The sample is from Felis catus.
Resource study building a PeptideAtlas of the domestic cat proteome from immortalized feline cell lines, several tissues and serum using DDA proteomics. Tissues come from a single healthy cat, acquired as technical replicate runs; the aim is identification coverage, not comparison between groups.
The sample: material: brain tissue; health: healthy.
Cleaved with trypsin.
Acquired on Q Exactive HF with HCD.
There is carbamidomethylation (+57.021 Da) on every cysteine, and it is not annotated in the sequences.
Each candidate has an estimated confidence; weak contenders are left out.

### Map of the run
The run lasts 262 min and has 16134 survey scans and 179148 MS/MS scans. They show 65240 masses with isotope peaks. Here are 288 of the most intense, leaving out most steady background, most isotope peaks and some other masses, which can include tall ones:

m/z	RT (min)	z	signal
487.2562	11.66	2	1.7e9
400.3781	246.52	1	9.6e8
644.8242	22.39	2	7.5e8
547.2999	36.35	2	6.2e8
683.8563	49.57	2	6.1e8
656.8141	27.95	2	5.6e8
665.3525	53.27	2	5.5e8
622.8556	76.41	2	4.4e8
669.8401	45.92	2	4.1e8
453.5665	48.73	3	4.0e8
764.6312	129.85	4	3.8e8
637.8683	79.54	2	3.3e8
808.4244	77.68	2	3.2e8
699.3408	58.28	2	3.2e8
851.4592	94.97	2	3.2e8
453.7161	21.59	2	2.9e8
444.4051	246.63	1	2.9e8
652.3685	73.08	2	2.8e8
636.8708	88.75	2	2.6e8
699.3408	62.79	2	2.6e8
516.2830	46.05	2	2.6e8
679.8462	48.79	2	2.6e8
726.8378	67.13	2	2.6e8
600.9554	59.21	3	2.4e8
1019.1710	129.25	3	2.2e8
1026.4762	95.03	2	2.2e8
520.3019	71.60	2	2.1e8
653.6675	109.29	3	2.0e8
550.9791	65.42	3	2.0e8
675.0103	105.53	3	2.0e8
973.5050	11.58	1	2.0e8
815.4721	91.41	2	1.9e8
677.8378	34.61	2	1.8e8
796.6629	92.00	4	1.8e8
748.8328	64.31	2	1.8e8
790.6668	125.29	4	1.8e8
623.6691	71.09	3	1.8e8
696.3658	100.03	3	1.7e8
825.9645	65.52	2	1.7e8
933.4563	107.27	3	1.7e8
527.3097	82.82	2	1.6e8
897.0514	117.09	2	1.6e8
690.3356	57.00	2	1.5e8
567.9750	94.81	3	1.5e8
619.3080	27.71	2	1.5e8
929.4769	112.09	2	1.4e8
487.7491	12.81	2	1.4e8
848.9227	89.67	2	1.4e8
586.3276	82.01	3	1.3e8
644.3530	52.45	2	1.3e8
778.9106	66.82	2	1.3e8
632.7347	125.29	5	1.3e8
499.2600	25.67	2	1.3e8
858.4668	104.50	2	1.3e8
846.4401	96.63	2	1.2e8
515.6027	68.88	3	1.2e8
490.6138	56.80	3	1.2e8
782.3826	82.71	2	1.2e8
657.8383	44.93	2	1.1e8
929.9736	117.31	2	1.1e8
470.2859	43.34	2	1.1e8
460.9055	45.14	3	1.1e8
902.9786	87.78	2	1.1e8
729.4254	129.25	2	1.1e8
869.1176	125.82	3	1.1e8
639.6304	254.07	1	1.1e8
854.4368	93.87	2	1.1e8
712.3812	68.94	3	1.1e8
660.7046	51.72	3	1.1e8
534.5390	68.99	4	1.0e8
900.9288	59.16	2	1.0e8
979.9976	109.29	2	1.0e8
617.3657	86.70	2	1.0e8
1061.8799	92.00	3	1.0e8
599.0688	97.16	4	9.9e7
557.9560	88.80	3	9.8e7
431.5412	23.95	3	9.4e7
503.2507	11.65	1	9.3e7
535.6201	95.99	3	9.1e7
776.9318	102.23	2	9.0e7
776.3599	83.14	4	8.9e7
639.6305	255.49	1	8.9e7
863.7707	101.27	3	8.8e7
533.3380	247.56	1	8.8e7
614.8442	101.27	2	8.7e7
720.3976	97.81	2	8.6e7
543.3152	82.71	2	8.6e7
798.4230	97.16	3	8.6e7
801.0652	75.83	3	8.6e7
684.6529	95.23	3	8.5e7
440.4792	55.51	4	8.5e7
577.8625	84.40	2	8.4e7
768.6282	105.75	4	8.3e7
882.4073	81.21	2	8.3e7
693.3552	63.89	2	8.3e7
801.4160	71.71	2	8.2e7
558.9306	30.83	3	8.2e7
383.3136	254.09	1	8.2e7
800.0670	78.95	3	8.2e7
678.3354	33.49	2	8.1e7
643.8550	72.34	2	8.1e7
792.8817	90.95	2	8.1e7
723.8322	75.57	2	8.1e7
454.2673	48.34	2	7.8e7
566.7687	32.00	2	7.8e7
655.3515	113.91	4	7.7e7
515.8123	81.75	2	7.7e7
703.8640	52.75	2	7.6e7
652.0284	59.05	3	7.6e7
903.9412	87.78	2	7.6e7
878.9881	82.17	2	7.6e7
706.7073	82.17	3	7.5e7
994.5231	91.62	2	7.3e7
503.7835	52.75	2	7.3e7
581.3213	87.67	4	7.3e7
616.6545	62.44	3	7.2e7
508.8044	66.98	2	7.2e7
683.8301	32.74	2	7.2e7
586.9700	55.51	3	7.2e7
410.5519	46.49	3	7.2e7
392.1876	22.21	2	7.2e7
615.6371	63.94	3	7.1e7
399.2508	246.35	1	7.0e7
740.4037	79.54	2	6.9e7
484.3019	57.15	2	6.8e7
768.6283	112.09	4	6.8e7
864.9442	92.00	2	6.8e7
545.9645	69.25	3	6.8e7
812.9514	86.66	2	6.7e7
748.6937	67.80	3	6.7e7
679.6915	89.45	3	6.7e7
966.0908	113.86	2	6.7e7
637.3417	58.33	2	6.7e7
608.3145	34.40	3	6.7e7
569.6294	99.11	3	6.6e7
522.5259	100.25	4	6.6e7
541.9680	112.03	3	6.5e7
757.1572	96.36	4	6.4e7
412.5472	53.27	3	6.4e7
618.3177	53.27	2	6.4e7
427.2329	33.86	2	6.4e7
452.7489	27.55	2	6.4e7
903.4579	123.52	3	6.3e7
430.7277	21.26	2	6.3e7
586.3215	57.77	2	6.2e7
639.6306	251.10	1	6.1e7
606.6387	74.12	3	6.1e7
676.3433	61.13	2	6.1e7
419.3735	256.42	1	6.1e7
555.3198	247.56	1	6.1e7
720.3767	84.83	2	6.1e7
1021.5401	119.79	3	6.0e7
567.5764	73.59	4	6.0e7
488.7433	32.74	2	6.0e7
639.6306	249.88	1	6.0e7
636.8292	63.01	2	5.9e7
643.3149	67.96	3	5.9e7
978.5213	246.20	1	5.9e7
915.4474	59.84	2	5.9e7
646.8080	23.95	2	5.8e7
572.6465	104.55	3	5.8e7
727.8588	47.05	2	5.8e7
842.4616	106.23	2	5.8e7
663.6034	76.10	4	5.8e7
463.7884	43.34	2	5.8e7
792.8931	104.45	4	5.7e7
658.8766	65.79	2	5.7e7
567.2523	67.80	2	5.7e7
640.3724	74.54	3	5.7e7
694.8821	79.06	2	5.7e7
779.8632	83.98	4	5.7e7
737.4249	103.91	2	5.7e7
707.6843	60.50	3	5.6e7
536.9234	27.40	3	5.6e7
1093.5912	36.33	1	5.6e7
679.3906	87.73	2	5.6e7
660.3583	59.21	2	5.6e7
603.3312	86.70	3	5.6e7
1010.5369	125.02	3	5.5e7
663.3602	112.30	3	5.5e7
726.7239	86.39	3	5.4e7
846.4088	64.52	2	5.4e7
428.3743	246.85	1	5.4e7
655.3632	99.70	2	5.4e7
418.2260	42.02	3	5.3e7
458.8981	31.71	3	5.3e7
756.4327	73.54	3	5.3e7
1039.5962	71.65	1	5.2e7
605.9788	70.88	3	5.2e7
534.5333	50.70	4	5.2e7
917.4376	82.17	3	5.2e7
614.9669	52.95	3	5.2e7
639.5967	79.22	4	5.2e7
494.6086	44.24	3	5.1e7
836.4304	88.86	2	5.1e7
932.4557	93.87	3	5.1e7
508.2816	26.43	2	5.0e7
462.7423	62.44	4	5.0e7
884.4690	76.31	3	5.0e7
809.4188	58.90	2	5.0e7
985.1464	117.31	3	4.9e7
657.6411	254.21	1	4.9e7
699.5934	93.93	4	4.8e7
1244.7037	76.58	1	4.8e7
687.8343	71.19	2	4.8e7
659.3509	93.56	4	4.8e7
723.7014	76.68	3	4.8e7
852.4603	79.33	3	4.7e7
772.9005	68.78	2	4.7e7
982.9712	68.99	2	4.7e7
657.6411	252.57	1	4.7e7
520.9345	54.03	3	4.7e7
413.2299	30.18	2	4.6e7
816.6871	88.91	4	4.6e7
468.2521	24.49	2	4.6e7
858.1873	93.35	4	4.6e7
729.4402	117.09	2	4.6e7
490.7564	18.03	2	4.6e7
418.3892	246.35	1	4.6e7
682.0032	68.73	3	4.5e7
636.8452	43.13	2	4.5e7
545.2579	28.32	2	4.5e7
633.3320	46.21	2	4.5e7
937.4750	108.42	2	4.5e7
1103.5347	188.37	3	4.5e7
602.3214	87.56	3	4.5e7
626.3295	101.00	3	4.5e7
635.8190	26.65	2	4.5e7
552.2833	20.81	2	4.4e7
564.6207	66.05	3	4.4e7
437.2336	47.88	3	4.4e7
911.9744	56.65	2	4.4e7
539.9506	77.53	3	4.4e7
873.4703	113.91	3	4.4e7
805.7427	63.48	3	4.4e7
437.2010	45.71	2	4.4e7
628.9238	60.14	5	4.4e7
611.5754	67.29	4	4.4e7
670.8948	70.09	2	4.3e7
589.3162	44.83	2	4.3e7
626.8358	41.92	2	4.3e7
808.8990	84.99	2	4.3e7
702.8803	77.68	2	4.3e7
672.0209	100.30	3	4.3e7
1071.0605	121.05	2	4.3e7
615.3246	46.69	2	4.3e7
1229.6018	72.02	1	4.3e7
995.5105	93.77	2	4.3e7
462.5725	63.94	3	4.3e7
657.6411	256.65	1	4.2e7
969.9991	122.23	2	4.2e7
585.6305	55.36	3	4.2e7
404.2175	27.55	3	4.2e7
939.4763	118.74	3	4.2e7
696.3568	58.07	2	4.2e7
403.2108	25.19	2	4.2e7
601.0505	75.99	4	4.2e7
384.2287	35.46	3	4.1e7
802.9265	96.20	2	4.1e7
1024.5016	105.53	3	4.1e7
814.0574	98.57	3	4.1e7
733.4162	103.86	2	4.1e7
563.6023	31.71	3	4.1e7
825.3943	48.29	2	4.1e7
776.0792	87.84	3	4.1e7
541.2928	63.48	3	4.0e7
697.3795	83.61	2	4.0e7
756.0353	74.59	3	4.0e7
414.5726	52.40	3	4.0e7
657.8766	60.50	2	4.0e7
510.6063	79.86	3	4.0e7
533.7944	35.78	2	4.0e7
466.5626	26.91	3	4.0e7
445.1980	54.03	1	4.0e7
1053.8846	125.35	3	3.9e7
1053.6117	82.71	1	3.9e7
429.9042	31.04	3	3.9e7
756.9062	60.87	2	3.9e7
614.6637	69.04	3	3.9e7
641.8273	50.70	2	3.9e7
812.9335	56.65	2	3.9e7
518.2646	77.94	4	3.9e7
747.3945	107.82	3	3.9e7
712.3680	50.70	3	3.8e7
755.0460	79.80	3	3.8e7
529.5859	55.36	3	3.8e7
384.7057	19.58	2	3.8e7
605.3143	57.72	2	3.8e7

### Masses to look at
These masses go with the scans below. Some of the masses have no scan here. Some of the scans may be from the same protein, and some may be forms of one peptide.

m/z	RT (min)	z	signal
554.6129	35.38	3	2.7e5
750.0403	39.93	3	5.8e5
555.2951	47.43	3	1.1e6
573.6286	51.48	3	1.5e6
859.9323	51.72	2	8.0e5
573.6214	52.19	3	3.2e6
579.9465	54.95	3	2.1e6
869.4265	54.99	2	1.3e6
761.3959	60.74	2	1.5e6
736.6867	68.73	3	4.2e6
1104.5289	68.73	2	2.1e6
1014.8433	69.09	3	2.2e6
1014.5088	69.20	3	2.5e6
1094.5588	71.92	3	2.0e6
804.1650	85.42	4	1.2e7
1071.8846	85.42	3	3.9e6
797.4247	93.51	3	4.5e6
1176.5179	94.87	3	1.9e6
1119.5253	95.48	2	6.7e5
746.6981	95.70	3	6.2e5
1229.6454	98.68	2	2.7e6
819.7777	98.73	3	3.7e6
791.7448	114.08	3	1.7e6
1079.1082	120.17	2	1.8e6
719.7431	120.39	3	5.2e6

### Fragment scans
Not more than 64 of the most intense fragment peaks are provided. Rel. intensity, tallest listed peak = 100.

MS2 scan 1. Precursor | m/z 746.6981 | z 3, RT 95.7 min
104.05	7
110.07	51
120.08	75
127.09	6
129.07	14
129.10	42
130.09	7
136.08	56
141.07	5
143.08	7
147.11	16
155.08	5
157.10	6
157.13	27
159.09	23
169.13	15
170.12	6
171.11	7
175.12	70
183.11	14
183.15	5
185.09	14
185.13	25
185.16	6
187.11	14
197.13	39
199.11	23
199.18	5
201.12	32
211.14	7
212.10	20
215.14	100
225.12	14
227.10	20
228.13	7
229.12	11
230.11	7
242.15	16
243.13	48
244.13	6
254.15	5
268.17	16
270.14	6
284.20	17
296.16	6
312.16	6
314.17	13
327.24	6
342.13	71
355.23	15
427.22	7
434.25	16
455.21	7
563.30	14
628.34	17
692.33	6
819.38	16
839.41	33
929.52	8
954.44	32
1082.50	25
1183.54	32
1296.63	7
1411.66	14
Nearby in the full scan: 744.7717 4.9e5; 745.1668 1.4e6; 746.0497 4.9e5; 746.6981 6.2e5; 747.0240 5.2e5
Proposed peptide: ELALSSPEDLTQDFEEMKR, 0.99
Protein: Microtubule associated protein 1A (MAP1A, A0ABI7Z5R3)
Assignments: 215.14 a2, 120.08 immonium F, 342.13 PED internal, 175.12 y1, 243.13 b2, 839.41 y6, 1183.54 y9, 954.44 y7, 201.12 LS internal, 157.13 LA-CO internal, 1082.50 y8, 185.13 LA internal, 199.11 PE-CO internal, 212.10 TQ-H2O internal, 227.10 PE internal, 819.38 y13²⁺, 434.25 y3, 183.11 LS-H2O internal, 1411.66 y11, 563.30 y4, 225.12 b2-H2O, 185.09 SP internal, 314.17 b3, 229.12 DL internal, 1296.63 y10, 455.21 PEDL internal, 104.05 immonium M, 230.11 TQ internal, 296.16 b3-H2O, 157.10 SP-CO internal

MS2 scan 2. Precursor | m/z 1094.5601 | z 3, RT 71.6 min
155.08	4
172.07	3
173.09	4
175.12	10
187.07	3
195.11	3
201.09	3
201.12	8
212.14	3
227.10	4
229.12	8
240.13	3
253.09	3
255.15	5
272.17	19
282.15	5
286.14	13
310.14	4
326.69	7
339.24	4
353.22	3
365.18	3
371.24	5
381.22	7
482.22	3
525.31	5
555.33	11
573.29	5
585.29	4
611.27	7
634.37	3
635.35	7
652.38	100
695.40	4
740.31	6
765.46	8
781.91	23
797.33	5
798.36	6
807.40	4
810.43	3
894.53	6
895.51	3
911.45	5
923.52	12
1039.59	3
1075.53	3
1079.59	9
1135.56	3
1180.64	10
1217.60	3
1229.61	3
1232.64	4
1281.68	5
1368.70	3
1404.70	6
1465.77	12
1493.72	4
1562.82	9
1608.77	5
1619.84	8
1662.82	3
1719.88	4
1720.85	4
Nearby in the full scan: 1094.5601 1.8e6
Proposed peptide: DLGLGEKPLPPDTAEEGPPSTTGQEIPPSVPR, 0.99
Protein: Microtubule associated protein 1A (MAP1A, A0ABI7Z5R3)
Assignments: 652.38 y6, 781.91 y15²⁺, 272.17 y2, 286.14 b3, 1465.77 y14, 923.52 b9, 555.33 y5, 175.12 y1, 1180.64 y11, 1079.59 y10, 1562.82 y15, 765.46 y7, 1619.84 y16, 229.12 b2, 201.12 a2, 381.22 b4-H2O, 611.27 PPDTAE internal, 326.69 y6²⁺, 635.35 y6-NH3, 1404.70 y27-H2O²⁺, 371.24 y3, 255.15 y2-NH3, 282.15 PPS internal, 1281.68 y12, 155.08 GP internal, 585.29 b6, 1232.64 b12, 310.14 PPD internal, 339.24 KPL internal, 173.09 TA internal, 810.43 b8, 1662.82 b16, 195.11 PP internal, 201.09 AE internal, 634.37 y6-H2O, 187.07 GE internal, 1368.70 y13, 482.22 PPDTA internal

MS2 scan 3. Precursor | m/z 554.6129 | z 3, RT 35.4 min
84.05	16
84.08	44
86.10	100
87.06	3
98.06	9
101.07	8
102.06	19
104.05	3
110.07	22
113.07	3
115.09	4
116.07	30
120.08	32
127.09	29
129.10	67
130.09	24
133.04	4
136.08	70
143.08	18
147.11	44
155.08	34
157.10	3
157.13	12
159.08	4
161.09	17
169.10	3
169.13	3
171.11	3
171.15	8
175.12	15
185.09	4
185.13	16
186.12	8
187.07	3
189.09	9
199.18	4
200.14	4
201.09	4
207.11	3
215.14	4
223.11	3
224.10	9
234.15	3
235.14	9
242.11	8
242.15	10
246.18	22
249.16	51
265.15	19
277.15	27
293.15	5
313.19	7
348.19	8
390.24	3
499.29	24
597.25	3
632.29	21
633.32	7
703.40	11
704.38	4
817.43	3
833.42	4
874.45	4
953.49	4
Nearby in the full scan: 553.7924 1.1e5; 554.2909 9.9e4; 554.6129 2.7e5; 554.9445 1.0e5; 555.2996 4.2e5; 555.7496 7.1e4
Proposed peptide: STPGMGKEDAAEEIVK, 0.90
Protein: Microtubule associated protein 1A (MAP1A, A0ABI7Z5R3)
Assignments: 86.10 immonium L/I, 129.10 y1-H2O, 84.08 immonium K-NH3, 147.11 y1, 130.09 y1-NH3, 246.18 y2, 102.06 immonium E, 161.09 a2, 84.05 immonium E-H2O, 189.09 b2, 874.45 y8, 104.05 immonium M

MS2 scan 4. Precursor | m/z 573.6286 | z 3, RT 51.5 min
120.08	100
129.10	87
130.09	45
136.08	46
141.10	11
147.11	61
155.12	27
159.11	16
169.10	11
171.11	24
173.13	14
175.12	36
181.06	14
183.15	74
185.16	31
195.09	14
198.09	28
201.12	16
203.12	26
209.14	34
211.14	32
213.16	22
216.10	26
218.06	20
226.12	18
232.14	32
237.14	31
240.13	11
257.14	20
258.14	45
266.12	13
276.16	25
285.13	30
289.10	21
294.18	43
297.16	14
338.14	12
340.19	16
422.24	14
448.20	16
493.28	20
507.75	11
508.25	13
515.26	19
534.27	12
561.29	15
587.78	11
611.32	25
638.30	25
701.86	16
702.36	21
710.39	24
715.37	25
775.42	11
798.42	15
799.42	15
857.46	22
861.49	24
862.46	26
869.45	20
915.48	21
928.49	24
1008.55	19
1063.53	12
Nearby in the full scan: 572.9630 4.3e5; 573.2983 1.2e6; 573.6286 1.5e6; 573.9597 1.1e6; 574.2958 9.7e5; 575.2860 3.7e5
Proposed peptide: LPTSSFSHSTLLGDEK, 0.90
Protein: Microtubule associated protein 1A (MAP1A, A0ABI7Z5R3)
Assignments: 120.08 immonium F, 129.10 y1-H2O, 183.15 a2, 147.11 y1, 130.09 y1-NH3, 258.14 y2-H2O, 294.18 b3-H2O, 211.14 b2, 862.46 y8, 276.16 y2, 448.20 y4, 561.29 y5, 775.42 y7

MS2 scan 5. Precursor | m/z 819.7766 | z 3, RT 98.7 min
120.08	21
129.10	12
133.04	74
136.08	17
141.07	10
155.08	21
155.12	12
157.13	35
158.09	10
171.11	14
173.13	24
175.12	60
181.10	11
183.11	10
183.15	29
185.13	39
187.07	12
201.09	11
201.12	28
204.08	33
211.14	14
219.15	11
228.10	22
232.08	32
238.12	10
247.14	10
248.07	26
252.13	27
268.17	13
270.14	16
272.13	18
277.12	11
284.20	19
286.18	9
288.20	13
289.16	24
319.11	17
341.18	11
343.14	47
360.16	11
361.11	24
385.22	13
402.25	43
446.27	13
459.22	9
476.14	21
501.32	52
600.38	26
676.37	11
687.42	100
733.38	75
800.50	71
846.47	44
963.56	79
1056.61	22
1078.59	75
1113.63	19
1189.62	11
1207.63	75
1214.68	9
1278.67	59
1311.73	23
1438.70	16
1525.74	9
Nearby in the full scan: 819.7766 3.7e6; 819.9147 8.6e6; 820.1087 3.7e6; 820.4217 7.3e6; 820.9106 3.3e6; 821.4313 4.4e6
Proposed peptide: AIVFETVEAGEPTGPILGTEALSR, 0.90
Protein: Microtubule associated protein 1A (MAP1A, A0ABI7Z5R3)
Assignments: 733.38 y7, 175.12 y1, 846.47 y8, 185.13 b2, 157.13 a2, 1311.73 y13, 1056.61 y10, 120.08 immonium F, 1113.63 y11, 284.20 b3, 268.17 GPI internal, 446.27 y4, 158.09 y1-NH3, 1214.68 y12
Likely also present: LSCAEDYLSVVLNR (2+, m/z 819.91): 201.12 b2, 289.16 y2, 402.25 y3, 501.32 y4, 600.38 y5, 687.42 y6, 800.50 y7, 963.56 y8, 1078.59 y9, 1207.63 y10, 1278.67 y11, 1438.70 y12, 1525.74 y13

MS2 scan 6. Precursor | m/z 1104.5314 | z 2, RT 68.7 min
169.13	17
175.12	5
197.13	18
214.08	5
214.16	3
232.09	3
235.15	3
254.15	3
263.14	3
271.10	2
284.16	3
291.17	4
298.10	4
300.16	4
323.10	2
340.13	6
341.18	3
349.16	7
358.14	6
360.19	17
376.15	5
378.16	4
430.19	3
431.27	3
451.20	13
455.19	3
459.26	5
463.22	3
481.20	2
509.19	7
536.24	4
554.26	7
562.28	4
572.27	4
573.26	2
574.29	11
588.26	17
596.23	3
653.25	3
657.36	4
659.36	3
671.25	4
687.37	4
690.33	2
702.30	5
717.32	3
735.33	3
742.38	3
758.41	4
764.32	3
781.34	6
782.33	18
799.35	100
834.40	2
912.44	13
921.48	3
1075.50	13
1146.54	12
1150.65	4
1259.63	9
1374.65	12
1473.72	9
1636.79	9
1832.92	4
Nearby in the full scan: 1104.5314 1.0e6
Proposed peptide: GSSGSPVYVDLAYIPNHCSGK, 0.99
Protein: Microtubule associated protein 1A (MAP1A, A0ABI7Z5R3)
Assignments: 799.35 y7, 782.33 y7-NH3, 197.13 PV internal, 588.26 y5, 360.19 PVY internal, 169.13 PV-CO internal, 1075.50 y9, 912.44 y8, 451.20 y4, 1146.54 y10, 1374.65 y12, 574.29 PVYVD internal, 1473.72 y13, 1636.79 y14, 1259.63 y11, 554.26 b7-H2O, 349.16 PNH internal, 358.14 b5-H2O, 781.34 y7-H2O, 459.26 PVYV internal, 376.15 b5, 214.08 b3-H2O, 702.30 y6, 378.16 YVD internal, 572.27 b7, 1832.92 y16, 298.10 HC internal, 291.17 y3, 687.37 PVYVDL internal, 300.16 DLA internal, 235.15 VY-CO internal, 735.33 b8, 653.25 PNHCSG internal, 463.22 DLAY internal, 717.32 b8-H2O, 284.16 SPV internal, 341.18 GSPV internal, 596.23 PNHCS internal, 232.09 b3, 263.14 VY internal, 455.19 b6-H2O, 271.10 b4-H2O, 834.40 b9

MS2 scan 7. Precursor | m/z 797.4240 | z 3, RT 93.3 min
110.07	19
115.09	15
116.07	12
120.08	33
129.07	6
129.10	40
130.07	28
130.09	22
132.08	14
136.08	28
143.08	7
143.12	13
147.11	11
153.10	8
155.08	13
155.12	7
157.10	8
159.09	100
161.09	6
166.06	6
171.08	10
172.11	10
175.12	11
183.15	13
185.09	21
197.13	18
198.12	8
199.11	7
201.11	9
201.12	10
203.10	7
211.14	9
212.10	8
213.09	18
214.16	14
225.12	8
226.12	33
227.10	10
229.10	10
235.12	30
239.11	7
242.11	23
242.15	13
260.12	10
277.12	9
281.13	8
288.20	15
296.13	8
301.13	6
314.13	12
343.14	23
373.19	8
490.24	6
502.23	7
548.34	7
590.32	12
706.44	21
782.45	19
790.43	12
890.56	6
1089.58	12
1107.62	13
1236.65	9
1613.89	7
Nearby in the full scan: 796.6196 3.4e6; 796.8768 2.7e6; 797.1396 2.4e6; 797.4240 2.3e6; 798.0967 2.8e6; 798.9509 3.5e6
Proposed peptide: QLSPESLGTLQFGELSLGKEEK, 0.90
Protein: Microtubule associated protein 1A (MAP1A, A0ABI7Z5R3)
Assignments: 129.10 y1-H2O, 120.08 immonium F, 130.09 y1-NH3, 214.16 a2, 242.15 b2, 790.43 y7, 1089.58 y10, 590.32 y5, 147.11 y1, 1236.65 y11, 225.12 b2-NH3, 203.10 y3²⁺

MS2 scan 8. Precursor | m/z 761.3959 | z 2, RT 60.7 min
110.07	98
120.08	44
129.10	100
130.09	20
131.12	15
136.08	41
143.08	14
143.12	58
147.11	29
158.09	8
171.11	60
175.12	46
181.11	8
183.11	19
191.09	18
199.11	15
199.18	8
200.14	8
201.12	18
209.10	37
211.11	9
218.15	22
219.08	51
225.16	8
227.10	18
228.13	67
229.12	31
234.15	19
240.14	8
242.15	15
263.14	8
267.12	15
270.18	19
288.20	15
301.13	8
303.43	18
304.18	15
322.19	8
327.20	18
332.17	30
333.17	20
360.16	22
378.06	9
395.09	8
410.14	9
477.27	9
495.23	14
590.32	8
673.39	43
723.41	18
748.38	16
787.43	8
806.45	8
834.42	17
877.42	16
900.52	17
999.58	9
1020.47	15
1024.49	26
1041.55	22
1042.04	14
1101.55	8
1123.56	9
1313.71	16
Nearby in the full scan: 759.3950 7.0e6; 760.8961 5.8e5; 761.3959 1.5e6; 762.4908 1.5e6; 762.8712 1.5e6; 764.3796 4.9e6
Proposed peptide: LDMYVLNPVKDSK, 0.99
Protein: Microtubule associated protein 1A (MAP1A, A0ABI7Z5R3)
Assignments: 129.10 y1-H2O, 673.39 y6, 136.08 immonium Y, 229.12 b2, 332.17 a3, 147.11 y1, 360.16 b3, 130.09 y1-NH3, 234.15 y2, 201.12 a2, 327.20 VLN internal, 900.52 y8, 211.11 b2-H2O, 999.58 y9, 477.27 y4, 410.14 DMY internal, 787.43 y7
Likely also present: AVVQVFEGTSGIDAK (2+, m/z 760.91): 171.11 b2, 218.15 y2, 270.18 b3, 333.17 y3, 590.32 y6, 877.42 y9, 1024.49 y10, 1123.56 y11

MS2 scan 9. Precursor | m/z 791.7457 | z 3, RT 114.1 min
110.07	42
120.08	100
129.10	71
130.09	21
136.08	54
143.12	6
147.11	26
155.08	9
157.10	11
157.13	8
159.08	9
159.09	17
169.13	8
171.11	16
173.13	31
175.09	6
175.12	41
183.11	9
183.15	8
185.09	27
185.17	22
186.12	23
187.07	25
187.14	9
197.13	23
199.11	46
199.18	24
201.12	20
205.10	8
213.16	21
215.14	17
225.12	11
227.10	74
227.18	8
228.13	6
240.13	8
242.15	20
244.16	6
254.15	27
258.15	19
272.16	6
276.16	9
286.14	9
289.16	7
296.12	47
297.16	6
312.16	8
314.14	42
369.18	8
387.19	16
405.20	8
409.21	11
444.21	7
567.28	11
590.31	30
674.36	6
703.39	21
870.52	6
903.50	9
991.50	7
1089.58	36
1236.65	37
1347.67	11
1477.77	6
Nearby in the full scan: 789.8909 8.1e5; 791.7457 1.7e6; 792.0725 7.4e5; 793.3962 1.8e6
Relative to scan 7, this peptide measures about 17.03 Da lighter. Recurring here: scan 7's y1, y5, y10 and y11.
Proposed peptide: [Gln->pyro-Glu]-QLSPESLGTLQFGELSLGKEEK, 0.99
Protein: Microtubule associated protein 1A (MAP1A, A0ABI7Z5R3)
Assignments: 120.08 immonium F, 129.10 y1-H2O, 296.12 SPE-H2O internal, 314.14 SPE internal, 1236.65 y11, 1089.58 y10, 590.31 y5, 147.11 y1, 197.13 a2, 703.39 y6, 130.09 y1-NH3, 258.15 y2-H2O, 387.19 y3-H2O, 409.21 b4, 225.12 b2, 1347.67 y12-NH3, 276.16 y2, 903.50 y8, 405.20 y3, 312.16 b3, 444.21 GKEE internal, 991.50 b10-H2O, 674.36 y12-NH3²⁺, 1477.77 y13

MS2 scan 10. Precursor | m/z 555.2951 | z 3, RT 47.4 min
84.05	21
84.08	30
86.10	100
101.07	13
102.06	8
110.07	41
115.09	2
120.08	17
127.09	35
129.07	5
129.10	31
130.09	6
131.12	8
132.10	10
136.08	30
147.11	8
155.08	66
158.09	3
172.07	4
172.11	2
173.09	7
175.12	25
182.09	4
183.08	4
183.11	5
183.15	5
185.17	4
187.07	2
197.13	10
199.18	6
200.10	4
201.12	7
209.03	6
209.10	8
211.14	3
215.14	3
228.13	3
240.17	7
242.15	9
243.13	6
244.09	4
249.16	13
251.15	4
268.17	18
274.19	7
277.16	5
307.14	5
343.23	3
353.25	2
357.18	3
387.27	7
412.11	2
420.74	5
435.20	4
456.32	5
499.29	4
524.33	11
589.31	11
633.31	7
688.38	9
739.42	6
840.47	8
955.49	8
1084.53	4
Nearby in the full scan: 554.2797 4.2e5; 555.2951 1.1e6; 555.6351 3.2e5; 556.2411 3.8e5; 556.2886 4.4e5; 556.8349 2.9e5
Proposed peptide: GPLIQAEDTSQHLVR, 0.99
Protein: Microtubule associated protein 1A (MAP1A, A0ABI7Z5R3)
Assignments: 86.10 immonium L/I, 155.08 b2, 110.07 immonium H, 127.09 a2, 175.12 y1, 84.05 immonium E-H2O, 268.17 b3, 101.07 immonium Q, 524.33 y4, 242.15 IQ internal, 840.47 y7, 102.06 immonium E, 955.49 y8, 274.19 y2, 240.17 a3, 387.27 y3, 633.31 y11-H2O²⁺, 739.42 y6, 183.15 PL-CO internal, 420.74 y7²⁺, 1084.53 y9, 251.15 HL internal, 200.10 QA internal, 211.14 PL internal, 158.09 y1-NH3, 172.11 QA-CO internal

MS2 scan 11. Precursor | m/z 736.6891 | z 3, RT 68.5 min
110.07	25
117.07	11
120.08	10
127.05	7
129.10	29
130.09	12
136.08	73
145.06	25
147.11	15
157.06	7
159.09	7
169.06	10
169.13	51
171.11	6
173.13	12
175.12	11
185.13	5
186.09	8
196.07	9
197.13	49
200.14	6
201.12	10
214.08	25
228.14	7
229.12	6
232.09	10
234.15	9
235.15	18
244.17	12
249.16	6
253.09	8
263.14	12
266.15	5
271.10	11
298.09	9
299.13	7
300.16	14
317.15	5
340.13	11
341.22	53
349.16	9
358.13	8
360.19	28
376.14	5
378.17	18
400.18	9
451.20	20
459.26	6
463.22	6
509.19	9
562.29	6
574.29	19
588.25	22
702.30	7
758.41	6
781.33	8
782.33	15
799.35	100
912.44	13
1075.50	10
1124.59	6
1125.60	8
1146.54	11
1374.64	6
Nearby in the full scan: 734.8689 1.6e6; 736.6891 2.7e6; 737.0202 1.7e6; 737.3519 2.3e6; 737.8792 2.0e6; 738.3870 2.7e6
The same neutral mass as scan 6, in a different charge state and at about the same time. Shared peaks include scan 6's y4, y5, y6, y7, y8, y9, y10 and y12.
Proposed peptide: GSSGSPVYVDLAYIPNHCSGK, 0.99
Protein: Microtubule associated protein 1A (MAP1A, A0ABI7Z5R3)
Assignments: 799.35 y7, 136.08 immonium Y, 169.13 PV-CO internal, 197.13 PV internal, 129.10 y1-H2O, 360.19 PVY internal, 214.08 b3-H2O, 145.06 b2, 110.07 immonium H, 588.25 y5, 451.20 y4, 574.29 PVYVD internal, 378.17 YVD internal, 235.15 VY-CO internal, 782.33 y7-NH3, 147.11 y1, 300.16 DLA internal, 912.44 y8, 130.09 y1-NH3, 263.14 VY internal, 117.07 a2, 1146.54 y10, 271.10 b4-H2O, 201.12 DL-CO internal, 1075.50 y9, 232.09 b3, 349.16 PNH internal, 400.18 y7²⁺, 298.09 HC internal, 509.19 PNHC internal, 781.33 y7-H2O, 358.13 b5-H2O, 127.05 b2-H2O, 702.30 y6, 229.12 DL internal, 1374.64 y12, 463.22 DLAY internal, 459.26 PVYV internal, 376.14 b5, 185.13 LA internal

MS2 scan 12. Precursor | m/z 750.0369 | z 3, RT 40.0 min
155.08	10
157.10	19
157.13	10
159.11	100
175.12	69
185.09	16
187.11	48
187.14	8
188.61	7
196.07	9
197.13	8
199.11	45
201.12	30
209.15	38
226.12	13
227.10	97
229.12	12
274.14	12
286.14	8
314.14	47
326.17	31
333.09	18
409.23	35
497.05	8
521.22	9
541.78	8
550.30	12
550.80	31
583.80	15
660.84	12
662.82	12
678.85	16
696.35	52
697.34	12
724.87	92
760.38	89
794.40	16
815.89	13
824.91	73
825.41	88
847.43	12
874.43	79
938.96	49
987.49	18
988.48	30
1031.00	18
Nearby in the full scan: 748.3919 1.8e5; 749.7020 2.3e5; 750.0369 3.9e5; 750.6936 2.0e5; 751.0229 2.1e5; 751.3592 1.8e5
Proposed peptide: SVSPEVEAGPQGCAAELRPHR selected as M+1, 0.99
Protein: Microtubule associated protein 1A (MAP1A, A0ABI7Z5R3)
Assignments: 159.11 a2, 227.10 PE internal, 724.87 y13²⁺, 760.38 y14²⁺, 825.41 y15²⁺ M+1, 874.43 y16²⁺, 824.91 y15²⁺, 175.12 y1, 696.35 y12²⁺, 938.96 y17²⁺, 187.11 b2, 314.14 SPE internal, 199.11 PE-CO internal, 409.23 y3, 326.17 PEV internal, 201.12 EV-CO internal, 157.10 SP-CO internal, 987.49 y18²⁺, 1031.00 y19²⁺, 185.09 SP internal, 583.80 y10²⁺, 815.89 y15-H2O²⁺, 226.12 PQ internal, 274.14 b3, 229.12 EV internal, 155.08 GP internal

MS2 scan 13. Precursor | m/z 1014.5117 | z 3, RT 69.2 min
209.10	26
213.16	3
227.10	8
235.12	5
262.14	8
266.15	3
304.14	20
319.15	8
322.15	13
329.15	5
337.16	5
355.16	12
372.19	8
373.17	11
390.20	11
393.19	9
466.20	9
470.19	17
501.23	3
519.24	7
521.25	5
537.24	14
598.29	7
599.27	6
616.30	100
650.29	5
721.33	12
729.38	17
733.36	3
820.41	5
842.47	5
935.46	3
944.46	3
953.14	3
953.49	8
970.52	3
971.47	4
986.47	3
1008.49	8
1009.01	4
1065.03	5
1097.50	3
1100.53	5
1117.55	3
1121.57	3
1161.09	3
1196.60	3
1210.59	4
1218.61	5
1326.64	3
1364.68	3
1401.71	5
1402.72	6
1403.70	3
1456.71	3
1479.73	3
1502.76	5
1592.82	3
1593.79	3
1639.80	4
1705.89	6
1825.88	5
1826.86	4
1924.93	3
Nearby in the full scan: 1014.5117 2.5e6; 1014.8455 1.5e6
Proposed peptide: SPHAQEAPVSIVGEHTGCTIQLLPEQDK, 0.99
Protein: Microtubule associated protein 1A (MAP1A, A0ABI7Z5R3)
Assignments: 616.30 y5, 209.10 HA internal, 304.14 b3-H2O, 470.19 PEQD internal, 729.38 y6, 322.15 b3, 721.33 b7, 355.16 PEQ internal, 373.17 y3-NH3, 390.20 y3, 466.20 HAQE internal, 393.19 b4, 1008.49 parent-H2O³⁺, 372.19 y3-H2O, 227.10 PE internal, 953.49 y8-NH3, 262.14 y2, 598.29 y5-H2O, 519.24 y4, 599.27 y5-NH3, 1402.72 b14, 337.16 HAQ internal, 521.25 b5, 650.29 b6, 842.47 y7, 1401.71 y12, 820.41 y14²⁺, 235.12 PH internal, 1502.76 y13, 329.15 AQE internal, 1825.88 y16, 1100.53 b21²⁺, 1639.80 y14, 970.52 y8, 213.16 IV internal, 501.23 y4-H2O, 1161.09 y21²⁺, 1196.60 y22²⁺, 986.47 b10-H2O, 1924.93 y17, 1326.64 b25²⁺, 953.14 y26³⁺, 1117.55 b11

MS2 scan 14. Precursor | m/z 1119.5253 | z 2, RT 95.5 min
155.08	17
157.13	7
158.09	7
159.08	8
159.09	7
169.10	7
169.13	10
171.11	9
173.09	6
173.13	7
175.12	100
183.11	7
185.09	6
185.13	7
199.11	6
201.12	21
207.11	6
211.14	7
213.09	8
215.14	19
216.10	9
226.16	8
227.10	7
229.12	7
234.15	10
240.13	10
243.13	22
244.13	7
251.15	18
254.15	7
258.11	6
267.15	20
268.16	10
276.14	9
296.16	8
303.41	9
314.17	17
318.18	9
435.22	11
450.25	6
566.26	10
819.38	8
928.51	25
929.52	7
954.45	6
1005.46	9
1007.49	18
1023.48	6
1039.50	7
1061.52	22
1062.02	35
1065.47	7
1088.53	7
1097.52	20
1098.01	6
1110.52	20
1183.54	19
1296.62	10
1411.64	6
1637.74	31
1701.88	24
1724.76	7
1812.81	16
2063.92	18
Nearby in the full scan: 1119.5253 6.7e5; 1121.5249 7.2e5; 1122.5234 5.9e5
The same neutral mass as scan 1, in a different charge state and at about the same time. Recurring here: scan 1's b2, b3, y1, y7, y9, y10, y11 and y13²⁺.
Proposed peptide: ELALSSPEDLTQDFEEMKR, 0.99
Protein: Microtubule associated protein 1A (MAP1A, A0ABI7Z5R3)
Assignments: 175.12 y1, 1637.74 y13, 243.13 b2, 1110.52 parent-H2O²⁺, 215.14 a2, 1183.54 y9, 2063.92 b18, 314.17 b3, 1296.62 y10, 296.16 b3-H2O, 819.38 y13²⁺, 158.09 y1-NH3, 1065.47 y8-NH3, 1724.76 y14, 1411.64 y11, 954.45 y7, 1023.48 b18-H2O²⁺

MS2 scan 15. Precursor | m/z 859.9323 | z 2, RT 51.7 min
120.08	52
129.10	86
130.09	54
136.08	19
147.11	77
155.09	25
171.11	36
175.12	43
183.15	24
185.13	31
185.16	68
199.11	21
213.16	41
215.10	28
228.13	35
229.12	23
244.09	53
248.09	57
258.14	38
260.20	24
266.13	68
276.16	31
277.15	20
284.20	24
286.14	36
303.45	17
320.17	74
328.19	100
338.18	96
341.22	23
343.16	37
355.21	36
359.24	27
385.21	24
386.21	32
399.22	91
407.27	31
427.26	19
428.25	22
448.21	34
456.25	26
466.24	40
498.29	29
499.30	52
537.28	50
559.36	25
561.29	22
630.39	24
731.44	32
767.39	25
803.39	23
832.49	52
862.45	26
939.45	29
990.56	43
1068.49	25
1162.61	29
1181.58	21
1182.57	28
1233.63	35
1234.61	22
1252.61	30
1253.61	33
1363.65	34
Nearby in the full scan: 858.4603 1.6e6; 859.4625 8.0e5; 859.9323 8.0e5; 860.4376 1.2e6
Same neutral mass as scan 4, at another charge and at about the same time. Shared peaks include scan 4's y1, y2, y4, y5 and y8.
Proposed peptide: LPTSSFSHSTLLGDEK, 0.95
Protein: Microtubule associated protein 1A (MAP1A, A0ABI7Z5R3)
Assignments: 399.22 b4, 129.10 y1-H2O, 147.11 y1, 130.09 y1-NH3, 120.08 immonium F, 258.14 y2-H2O, 286.14 PTS internal, 448.21 y4, 276.16 y2, 862.45 y8, 183.15 a2, 284.20 a3, 803.39 y15²⁺, 561.29 y5

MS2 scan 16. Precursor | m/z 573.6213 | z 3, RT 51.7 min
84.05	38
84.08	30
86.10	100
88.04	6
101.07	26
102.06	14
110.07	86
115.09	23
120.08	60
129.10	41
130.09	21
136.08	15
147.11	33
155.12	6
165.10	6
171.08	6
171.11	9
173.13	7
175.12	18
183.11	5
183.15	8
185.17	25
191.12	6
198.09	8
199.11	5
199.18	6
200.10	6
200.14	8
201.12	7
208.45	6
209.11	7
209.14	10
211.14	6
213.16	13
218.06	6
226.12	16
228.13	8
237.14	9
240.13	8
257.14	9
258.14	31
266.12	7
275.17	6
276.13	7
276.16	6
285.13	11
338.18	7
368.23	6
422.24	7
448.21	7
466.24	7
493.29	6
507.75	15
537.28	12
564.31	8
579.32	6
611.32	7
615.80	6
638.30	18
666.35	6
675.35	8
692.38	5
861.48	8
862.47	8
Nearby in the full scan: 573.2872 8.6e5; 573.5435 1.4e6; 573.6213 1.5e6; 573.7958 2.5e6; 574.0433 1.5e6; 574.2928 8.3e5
Same neutral mass as scan 15, in a different charge state and at about the same time. Recurring here: that scan's y1, y4 and y8.
Proposed peptide: LPTSSFSHSTLLGDEK, 0.75; alternatively other, 0.25
Protein: Microtubule associated protein 1A (MAP1A, A0ABI7Z5R3), if the peptide is right
Assignments: 86.10 immonium L/I, 110.07 immonium H, 120.08 immonium F, 129.10 y1-H2O, 84.05 immonium E-H2O, 147.11 y1, 258.14 y2-H2O, 84.08 immonium K-NH3, 130.09 y1-NH3, 102.06 immonium E, 183.15 a2, 862.47 y8, 448.21 y4, 88.04 immonium D, 211.14 b2

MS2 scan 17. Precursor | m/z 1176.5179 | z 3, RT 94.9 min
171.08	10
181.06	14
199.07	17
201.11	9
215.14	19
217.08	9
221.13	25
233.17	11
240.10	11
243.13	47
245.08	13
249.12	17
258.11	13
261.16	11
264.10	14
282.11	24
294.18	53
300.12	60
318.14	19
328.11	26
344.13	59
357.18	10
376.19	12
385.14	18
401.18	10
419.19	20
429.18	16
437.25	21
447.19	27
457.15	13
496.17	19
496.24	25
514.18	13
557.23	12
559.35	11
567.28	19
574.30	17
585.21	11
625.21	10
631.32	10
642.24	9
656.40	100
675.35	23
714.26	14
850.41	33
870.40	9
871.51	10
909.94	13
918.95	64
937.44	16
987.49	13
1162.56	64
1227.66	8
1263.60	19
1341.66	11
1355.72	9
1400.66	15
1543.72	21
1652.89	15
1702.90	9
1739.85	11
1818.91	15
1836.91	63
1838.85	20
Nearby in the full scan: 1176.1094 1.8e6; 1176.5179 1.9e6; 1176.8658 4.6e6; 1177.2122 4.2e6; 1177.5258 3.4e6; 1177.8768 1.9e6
Proposed peptide: ESTFLDEGPDDEQEVPPLEHTPQSPWASDFK, 0.90
Protein: Microtubule associated protein 1A (MAP1A, A0ABI7Z5R3)
Assignments: 918.95 y16²⁺, 1162.56 y10, 1836.91 y16, 300.12 b3-H2O, 294.18 y2, 850.41 y7, 447.19 b4-H2O, 328.11 PDD internal, 496.24 y4, 675.35 PPLEHT internal, 567.28 y5, 1263.60 y11, 318.14 b3, 385.14 GPDD internal, 574.30 PPLEH internal, 199.07 b2-H2O, 937.44 y8, 1400.66 y12, 1818.91 y16-H2O, 714.26 PDDEQE internal, 909.94 y16-H2O²⁺, 376.19 FLD internal, 557.23 PWASD internal, 585.21 PDDEQ internal, 1739.85 y15, 357.18 QEV internal, 217.08 b2

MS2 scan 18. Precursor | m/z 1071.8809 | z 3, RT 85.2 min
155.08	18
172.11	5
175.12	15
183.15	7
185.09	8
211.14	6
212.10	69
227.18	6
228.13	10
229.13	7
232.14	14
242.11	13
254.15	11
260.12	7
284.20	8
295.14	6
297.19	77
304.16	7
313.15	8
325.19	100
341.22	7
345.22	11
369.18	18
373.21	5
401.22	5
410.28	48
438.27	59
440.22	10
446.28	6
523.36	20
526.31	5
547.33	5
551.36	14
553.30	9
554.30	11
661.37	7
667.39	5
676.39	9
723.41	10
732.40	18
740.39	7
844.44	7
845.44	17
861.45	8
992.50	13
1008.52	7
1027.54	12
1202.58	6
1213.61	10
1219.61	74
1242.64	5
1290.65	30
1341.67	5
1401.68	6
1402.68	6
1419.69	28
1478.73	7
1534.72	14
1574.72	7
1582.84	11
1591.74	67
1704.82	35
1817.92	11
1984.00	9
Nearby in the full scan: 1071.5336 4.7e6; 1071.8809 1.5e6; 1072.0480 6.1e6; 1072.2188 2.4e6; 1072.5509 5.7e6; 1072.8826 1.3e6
Proposed peptide: LPSQFGTPVFGVPGHTLHQGEPVLGEVEER, 0.90
Protein: Microtubule associated protein 1A (MAP1A, A0ABI7Z5R3)
Assignments: 175.12 y1, 992.50 y18²⁺, 1027.54 y9, 1213.61 y11, 1984.00 y18, 1478.73 y13, 183.15 a2, 304.16 y2, 211.14 b2, 1341.67 y12
Likely also present: PGGLLLGDEAPNFEANTTIGR (2+, m/z 1071.53): 155.08 b2, 212.10 b3, 232.14 y2, 325.19 b4, 438.27 b5, 446.28 y4, 547.33 y5, 551.36 b6, 661.37 y6, 723.41 b8, 732.40 y7, 861.45 y8, 1008.52 y9, 1219.61 y11, 1290.65 y12, 1419.69 y13, 1534.72 y14, 1591.74 y15, 1704.82 y16, 1817.92 y17

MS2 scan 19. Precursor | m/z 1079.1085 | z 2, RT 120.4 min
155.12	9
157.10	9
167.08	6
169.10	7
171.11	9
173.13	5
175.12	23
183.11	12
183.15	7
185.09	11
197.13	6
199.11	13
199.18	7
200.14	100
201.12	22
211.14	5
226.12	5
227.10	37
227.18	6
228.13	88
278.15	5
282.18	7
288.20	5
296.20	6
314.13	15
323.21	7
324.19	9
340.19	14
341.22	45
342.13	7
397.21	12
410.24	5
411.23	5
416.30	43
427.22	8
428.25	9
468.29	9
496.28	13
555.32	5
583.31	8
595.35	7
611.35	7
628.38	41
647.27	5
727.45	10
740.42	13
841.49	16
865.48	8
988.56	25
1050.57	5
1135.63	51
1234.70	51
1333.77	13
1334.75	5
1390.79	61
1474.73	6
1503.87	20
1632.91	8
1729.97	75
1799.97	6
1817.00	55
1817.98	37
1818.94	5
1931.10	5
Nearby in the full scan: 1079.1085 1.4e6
Proposed peptide: NLISPELGVVFFNVPDKLR, 0.99
Protein: Microtubule associated protein 1A (MAP1A, A0ABI7Z5R3)
Assignments: 200.14 a2, 228.13 b2, 1729.97 y15, 1390.79 y12, 1817.00 y16, 1234.70 y10, 1135.63 y9, 341.22 b3, 416.30 y3, 628.38 y5, 227.10 PE internal, 988.56 y8, 175.12 y1, 201.12 IS internal, 1503.87 y13, 841.49 y7, 314.13 SPE internal, 340.19 PEL internal, 1333.77 y11, 496.28 PELGV internal, 199.11 PE-CO internal, 183.11 IS-H2O internal, 397.21 PELG internal, 185.09 SP internal, 727.45 y6, 428.25 b4, 324.19 b3-NH3, 171.11 LG internal, 157.10 GV internal, 427.22 ISPE internal, 1632.91 y14, 199.18 LI-CO internal, 595.35 PELGVV internal, 323.21 b3-H2O, 611.35 y5-NH3, 227.18 LI internal, 1799.97 y16-NH3, 167.08 SP-H2O internal, 197.13 VP internal, 288.20 y2, 410.24 b4-H2O, 411.23 b4-NH3, 173.13 IS-CO internal

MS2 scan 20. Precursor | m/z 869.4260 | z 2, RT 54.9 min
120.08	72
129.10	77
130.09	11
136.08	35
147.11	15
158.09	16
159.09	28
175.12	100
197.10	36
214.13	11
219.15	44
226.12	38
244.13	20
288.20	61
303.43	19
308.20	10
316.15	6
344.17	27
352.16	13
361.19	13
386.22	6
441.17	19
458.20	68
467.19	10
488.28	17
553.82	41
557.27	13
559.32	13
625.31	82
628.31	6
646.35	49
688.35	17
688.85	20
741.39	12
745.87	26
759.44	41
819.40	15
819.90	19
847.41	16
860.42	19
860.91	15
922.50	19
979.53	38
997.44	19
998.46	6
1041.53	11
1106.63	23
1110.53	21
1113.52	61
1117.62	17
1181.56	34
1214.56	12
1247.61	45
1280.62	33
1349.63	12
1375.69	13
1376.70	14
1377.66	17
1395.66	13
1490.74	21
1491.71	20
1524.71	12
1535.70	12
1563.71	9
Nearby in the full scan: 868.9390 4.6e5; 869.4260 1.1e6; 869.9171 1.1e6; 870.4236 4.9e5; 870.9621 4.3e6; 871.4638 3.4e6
Proposed peptide: GREDVALEQDTYWR, 0.99
Protein: Microtubule associated protein 1A (MAP1A, A0ABI7Z5R3)
Assignments: 175.12 y1, 625.31 y4, 458.20 b4, 1113.52 b10, 197.10 b2-NH3, 136.08 immonium Y, 1181.56 y9, 1280.62 y10, 159.09 immonium W, 344.17 y2-NH3, 1110.53 y8, 441.17 b4-NH3, 997.44 y7, 158.09 y1-NH3, 860.91 parent-NH3²⁺, 361.19 y2, 557.27 b5, 1395.66 y11, 741.39 b7, 1524.71 y12, 1214.56 b11, 214.13 b2, 1563.71 b13, 628.31 b6

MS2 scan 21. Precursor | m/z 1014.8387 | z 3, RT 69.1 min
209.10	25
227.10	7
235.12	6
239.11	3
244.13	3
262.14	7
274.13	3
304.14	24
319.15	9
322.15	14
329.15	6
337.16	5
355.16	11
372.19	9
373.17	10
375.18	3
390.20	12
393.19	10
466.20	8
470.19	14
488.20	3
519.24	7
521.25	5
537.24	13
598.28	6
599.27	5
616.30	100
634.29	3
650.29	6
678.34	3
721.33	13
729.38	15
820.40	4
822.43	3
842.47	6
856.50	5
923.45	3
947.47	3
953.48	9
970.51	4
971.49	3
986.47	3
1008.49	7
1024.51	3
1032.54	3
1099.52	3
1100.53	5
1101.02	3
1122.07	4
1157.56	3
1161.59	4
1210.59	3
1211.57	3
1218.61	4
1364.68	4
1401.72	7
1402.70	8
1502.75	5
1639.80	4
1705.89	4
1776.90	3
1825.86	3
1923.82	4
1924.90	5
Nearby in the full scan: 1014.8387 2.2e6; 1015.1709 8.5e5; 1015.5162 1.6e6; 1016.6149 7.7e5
Proposed peptide: SPHAQEAPVSIVGEHTGCTIQLLPEQDK selected as M+1, 0.99
Protein: Microtubule associated protein 1A (MAP1A, A0ABI7Z5R3)
Assignments: 616.30 y5, 209.10 HA internal, 304.14 b3-H2O, 729.38 y6, 470.19 PEQD internal, 322.15 b3, 721.33 b7, 390.20 y3, 355.16 PEQ internal, 373.17 y3-NH3, 393.19 b4, 953.48 y8-NH3, 372.19 y3-H2O, 466.20 HAQE internal, 1402.70 b14, 227.10 PE internal, 262.14 y2, 1401.72 y12, 519.24 y4, 1008.49 parent-H2O³⁺, 598.28 y5-H2O, 235.12 PH internal, 650.29 b6, 842.47 y7, 329.15 AQE internal, 1100.53 b21²⁺, 599.27 y5-NH3, 521.25 b5, 337.16 HAQ internal, 1502.75 y13, 1639.80 y14, 970.51 y8, 820.40 y14²⁺, 375.18 b4-H2O, 634.29 PHAQEA internal, 1825.86 y16, 244.13 y2-H2O, 986.47 b10-H2O, 239.11 HT internal

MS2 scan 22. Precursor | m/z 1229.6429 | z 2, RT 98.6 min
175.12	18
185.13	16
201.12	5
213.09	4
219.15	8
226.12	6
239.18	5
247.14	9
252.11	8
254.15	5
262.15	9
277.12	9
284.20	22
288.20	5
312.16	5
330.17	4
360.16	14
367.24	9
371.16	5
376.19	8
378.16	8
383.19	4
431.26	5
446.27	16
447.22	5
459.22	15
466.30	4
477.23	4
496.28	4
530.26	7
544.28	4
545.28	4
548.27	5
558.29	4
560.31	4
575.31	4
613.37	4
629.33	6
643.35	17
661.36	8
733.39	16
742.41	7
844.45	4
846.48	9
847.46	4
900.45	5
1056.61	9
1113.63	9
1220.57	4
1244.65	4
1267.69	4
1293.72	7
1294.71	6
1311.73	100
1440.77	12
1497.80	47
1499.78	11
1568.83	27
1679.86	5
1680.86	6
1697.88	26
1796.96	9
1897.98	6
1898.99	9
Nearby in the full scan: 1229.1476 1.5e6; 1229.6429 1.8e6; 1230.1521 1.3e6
Proposed peptide: AIVFETVEAGEPTGPILGTEALSR selected as M+1, 0.99
Protein: Microtubule associated protein 1A (MAP1A, A0ABI7Z5R3)
Assignments: 1311.73 y13, 1497.80 y15, 1568.83 y16, 1697.88 y17, 284.20 b3, 175.12 y1, 643.35 b6-H2O, 446.27 y4, 185.13 b2, 733.39 y7, 360.16 FET-H2O internal, 1440.77 y14, 277.12 FE internal, 247.14 VF internal, 1898.99 y19 M+1, 1113.63 y11, 262.15 y2, 1056.61 y10, 846.48 y8, 661.36 b6, 376.19 VFE internal, 378.16 FET internal, 219.15 VF-CO internal, 1293.72 y13-H2O, 742.41 b7-H2O, 1680.86 y17-H2O M+1, 1897.98 y19, 1294.71 y13-NH3, 201.12 TV internal, 312.16 ETV-H2O internal, 1679.86 y17-H2O, 431.26 b4, 330.17 ETV internal, 575.31 y5, 560.31 b5, 558.29 y5-NH3, 477.23 VFET internal

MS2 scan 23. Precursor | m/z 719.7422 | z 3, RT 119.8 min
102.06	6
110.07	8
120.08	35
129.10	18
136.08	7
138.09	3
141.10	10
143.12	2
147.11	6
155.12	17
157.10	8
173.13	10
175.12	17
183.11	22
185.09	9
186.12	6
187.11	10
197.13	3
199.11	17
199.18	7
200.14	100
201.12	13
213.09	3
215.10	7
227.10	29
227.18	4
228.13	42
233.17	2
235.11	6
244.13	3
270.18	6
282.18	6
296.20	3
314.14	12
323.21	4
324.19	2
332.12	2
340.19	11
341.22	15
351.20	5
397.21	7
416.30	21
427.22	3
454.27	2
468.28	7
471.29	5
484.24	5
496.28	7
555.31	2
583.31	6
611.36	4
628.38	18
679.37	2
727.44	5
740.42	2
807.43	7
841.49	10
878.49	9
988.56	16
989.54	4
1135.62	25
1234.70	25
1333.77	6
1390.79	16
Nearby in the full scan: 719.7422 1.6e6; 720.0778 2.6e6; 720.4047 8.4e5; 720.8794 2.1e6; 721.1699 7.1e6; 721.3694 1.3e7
The same neutral mass as scan 19, in a different charge state. Recurring here: scan 19's y5, y6, y7, y8, y9, y10, y11 and y12.
Proposed peptide: NLISPELGVVFFNVPDKLR, 0.99
Protein: Microtubule associated protein 1A (MAP1A, A0ABI7Z5R3)
Assignments: 200.14 a2, 228.13 b2, 120.08 immonium F, 227.10 PE internal, 1135.62 y9, 1234.70 y10, 183.11 IS-H2O internal, 416.30 y3, 129.10 GV-CO internal, 628.38 y5, 175.12 y1, 199.11 PE-CO internal, 988.56 y8, 1390.79 y12, 341.22 b3, 201.12 IS internal, 314.14 SPE internal, 340.19 PEL internal, 173.13 IS-CO internal, 841.49 y7, 185.09 SP internal, 157.10 GV internal, 496.28 PELGV internal, 807.43 b8-NH3, 397.21 PELG internal, 199.18 LI-CO internal, 1333.77 y11, 102.06 immonium E, 270.18 LGV internal, 727.44 y6, 227.18 LI internal, 611.36 y5-NH3, 323.21 b3-H2O, 213.09 PD internal, 427.22 ISPE internal, 244.13 DK internal, 197.13 VP internal, 324.19 b3-NH3, 454.27 PDKL internal

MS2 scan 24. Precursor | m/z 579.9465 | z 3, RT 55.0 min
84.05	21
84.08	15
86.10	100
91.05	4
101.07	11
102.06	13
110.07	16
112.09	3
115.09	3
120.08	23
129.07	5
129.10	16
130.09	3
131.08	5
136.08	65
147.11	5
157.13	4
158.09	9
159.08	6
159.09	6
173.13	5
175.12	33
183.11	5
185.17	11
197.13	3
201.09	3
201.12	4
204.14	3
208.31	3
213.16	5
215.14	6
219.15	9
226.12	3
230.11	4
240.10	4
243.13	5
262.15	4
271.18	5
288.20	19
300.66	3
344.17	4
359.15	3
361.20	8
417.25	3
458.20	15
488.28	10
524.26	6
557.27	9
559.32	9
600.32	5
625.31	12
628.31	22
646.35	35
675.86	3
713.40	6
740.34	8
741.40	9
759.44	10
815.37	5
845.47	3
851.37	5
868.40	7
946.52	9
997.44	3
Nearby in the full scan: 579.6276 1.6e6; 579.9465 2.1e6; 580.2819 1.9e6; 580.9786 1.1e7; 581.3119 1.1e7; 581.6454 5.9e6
The same neutral mass as scan 20, in a different charge state and at about the same time. Shared peaks include scan 20's b4, b5, b6, y1, y2, y4 and y7.
Proposed peptide: GREDVALEQDTYWR, 0.99
Protein: Microtubule associated protein 1A (MAP1A, A0ABI7Z5R3)
Assignments: 86.10 immonium L/I, 136.08 immonium Y, 175.12 y1, 628.31 b6, 84.05 immonium E-H2O, 458.20 b4, 102.06 immonium E, 625.31 y4, 101.07 immonium Q, 557.27 b5, 158.09 y1-NH3, 740.34 y5, 361.20 y2, 868.40 y6, 524.26 y3, 215.14 LE-CO internal, 159.09 immonium W, 851.37 y6-NH3, 243.13 LE internal, 344.17 y2-NH3, 997.44 y7, 112.09 immonium R-NH3

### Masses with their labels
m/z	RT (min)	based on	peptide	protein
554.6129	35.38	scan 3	STPGMGKEDAAEEIVK	MAP1A
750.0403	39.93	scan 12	SVSPEVEAGPQGCAAELRPHR selected as M+1	MAP1A
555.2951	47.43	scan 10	GPLIQAEDTSQHLVR	MAP1A
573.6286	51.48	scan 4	LPTSSFSHSTLLGDEK	MAP1A
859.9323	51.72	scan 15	LPTSSFSHSTLLGDEK	MAP1A
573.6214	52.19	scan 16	LPTSSFSHSTLLGDEK (uncertain)	MAP1A, if the peptide is right
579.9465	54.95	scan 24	GREDVALEQDTYWR	MAP1A
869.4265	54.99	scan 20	GREDVALEQDTYWR	MAP1A
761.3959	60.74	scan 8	LDMYVLNPVKDSK	MAP1A
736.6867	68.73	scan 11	GSSGSPVYVDLAYIPNHCSGK	MAP1A
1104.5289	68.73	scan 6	GSSGSPVYVDLAYIPNHCSGK	MAP1A
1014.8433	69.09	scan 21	SPHAQEAPVSIVGEHTGCTIQLLPEQDK selected as M+1	MAP1A
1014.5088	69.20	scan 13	SPHAQEAPVSIVGEHTGCTIQLLPEQDK	MAP1A
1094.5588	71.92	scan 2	DLGLGEKPLPPDTAEEGPPSTTGQEIPPSVPR	MAP1A
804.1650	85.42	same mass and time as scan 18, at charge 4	LPSQFGTPVFGVPGHTLHQGEPVLGEVEER	MAP1A
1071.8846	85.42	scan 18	LPSQFGTPVFGVPGHTLHQGEPVLGEVEER	MAP1A
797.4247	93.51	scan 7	QLSPESLGTLQFGELSLGKEEK	MAP1A
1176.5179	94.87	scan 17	ESTFLDEGPDDEQEVPPLEHTPQSPWASDFK	MAP1A
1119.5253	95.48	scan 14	ELALSSPEDLTQDFEEMKR	MAP1A
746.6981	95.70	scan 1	ELALSSPEDLTQDFEEMKR	MAP1A
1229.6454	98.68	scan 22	AIVFETVEAGEPTGPILGTEALSR selected as M+1	MAP1A
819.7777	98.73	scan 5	AIVFETVEAGEPTGPILGTEALSR	MAP1A
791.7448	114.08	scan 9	[Gln->pyro-Glu]-QLSPESLGTLQFGELSLGKEEK	MAP1A
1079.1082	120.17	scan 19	NLISPELGVVFFNVPDKLR	MAP1A
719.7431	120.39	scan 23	NLISPELGVVFFNVPDKLR	MAP1A

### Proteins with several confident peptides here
- Scans 1, 2, 3, 4, 5, 6, 7, 8, 9, 10, 11, 12, 13, 14, 15, 17, 18, 19, 20, 21, 22, 23 and 24: 15 peptides of Microtubule associated protein 1A (MAP1A, A0ABI7Z5R3). These scans cover residues 364-382, 436-448, 760-778, 789-820, 1192-1221, 1273-1288, 1306-1357, 1453-1489, 1525-1540, 1913-1926, 1954-1984, 2656-2676 and 2916-2936 of its 3034 residues. Scan 16 may belong here too.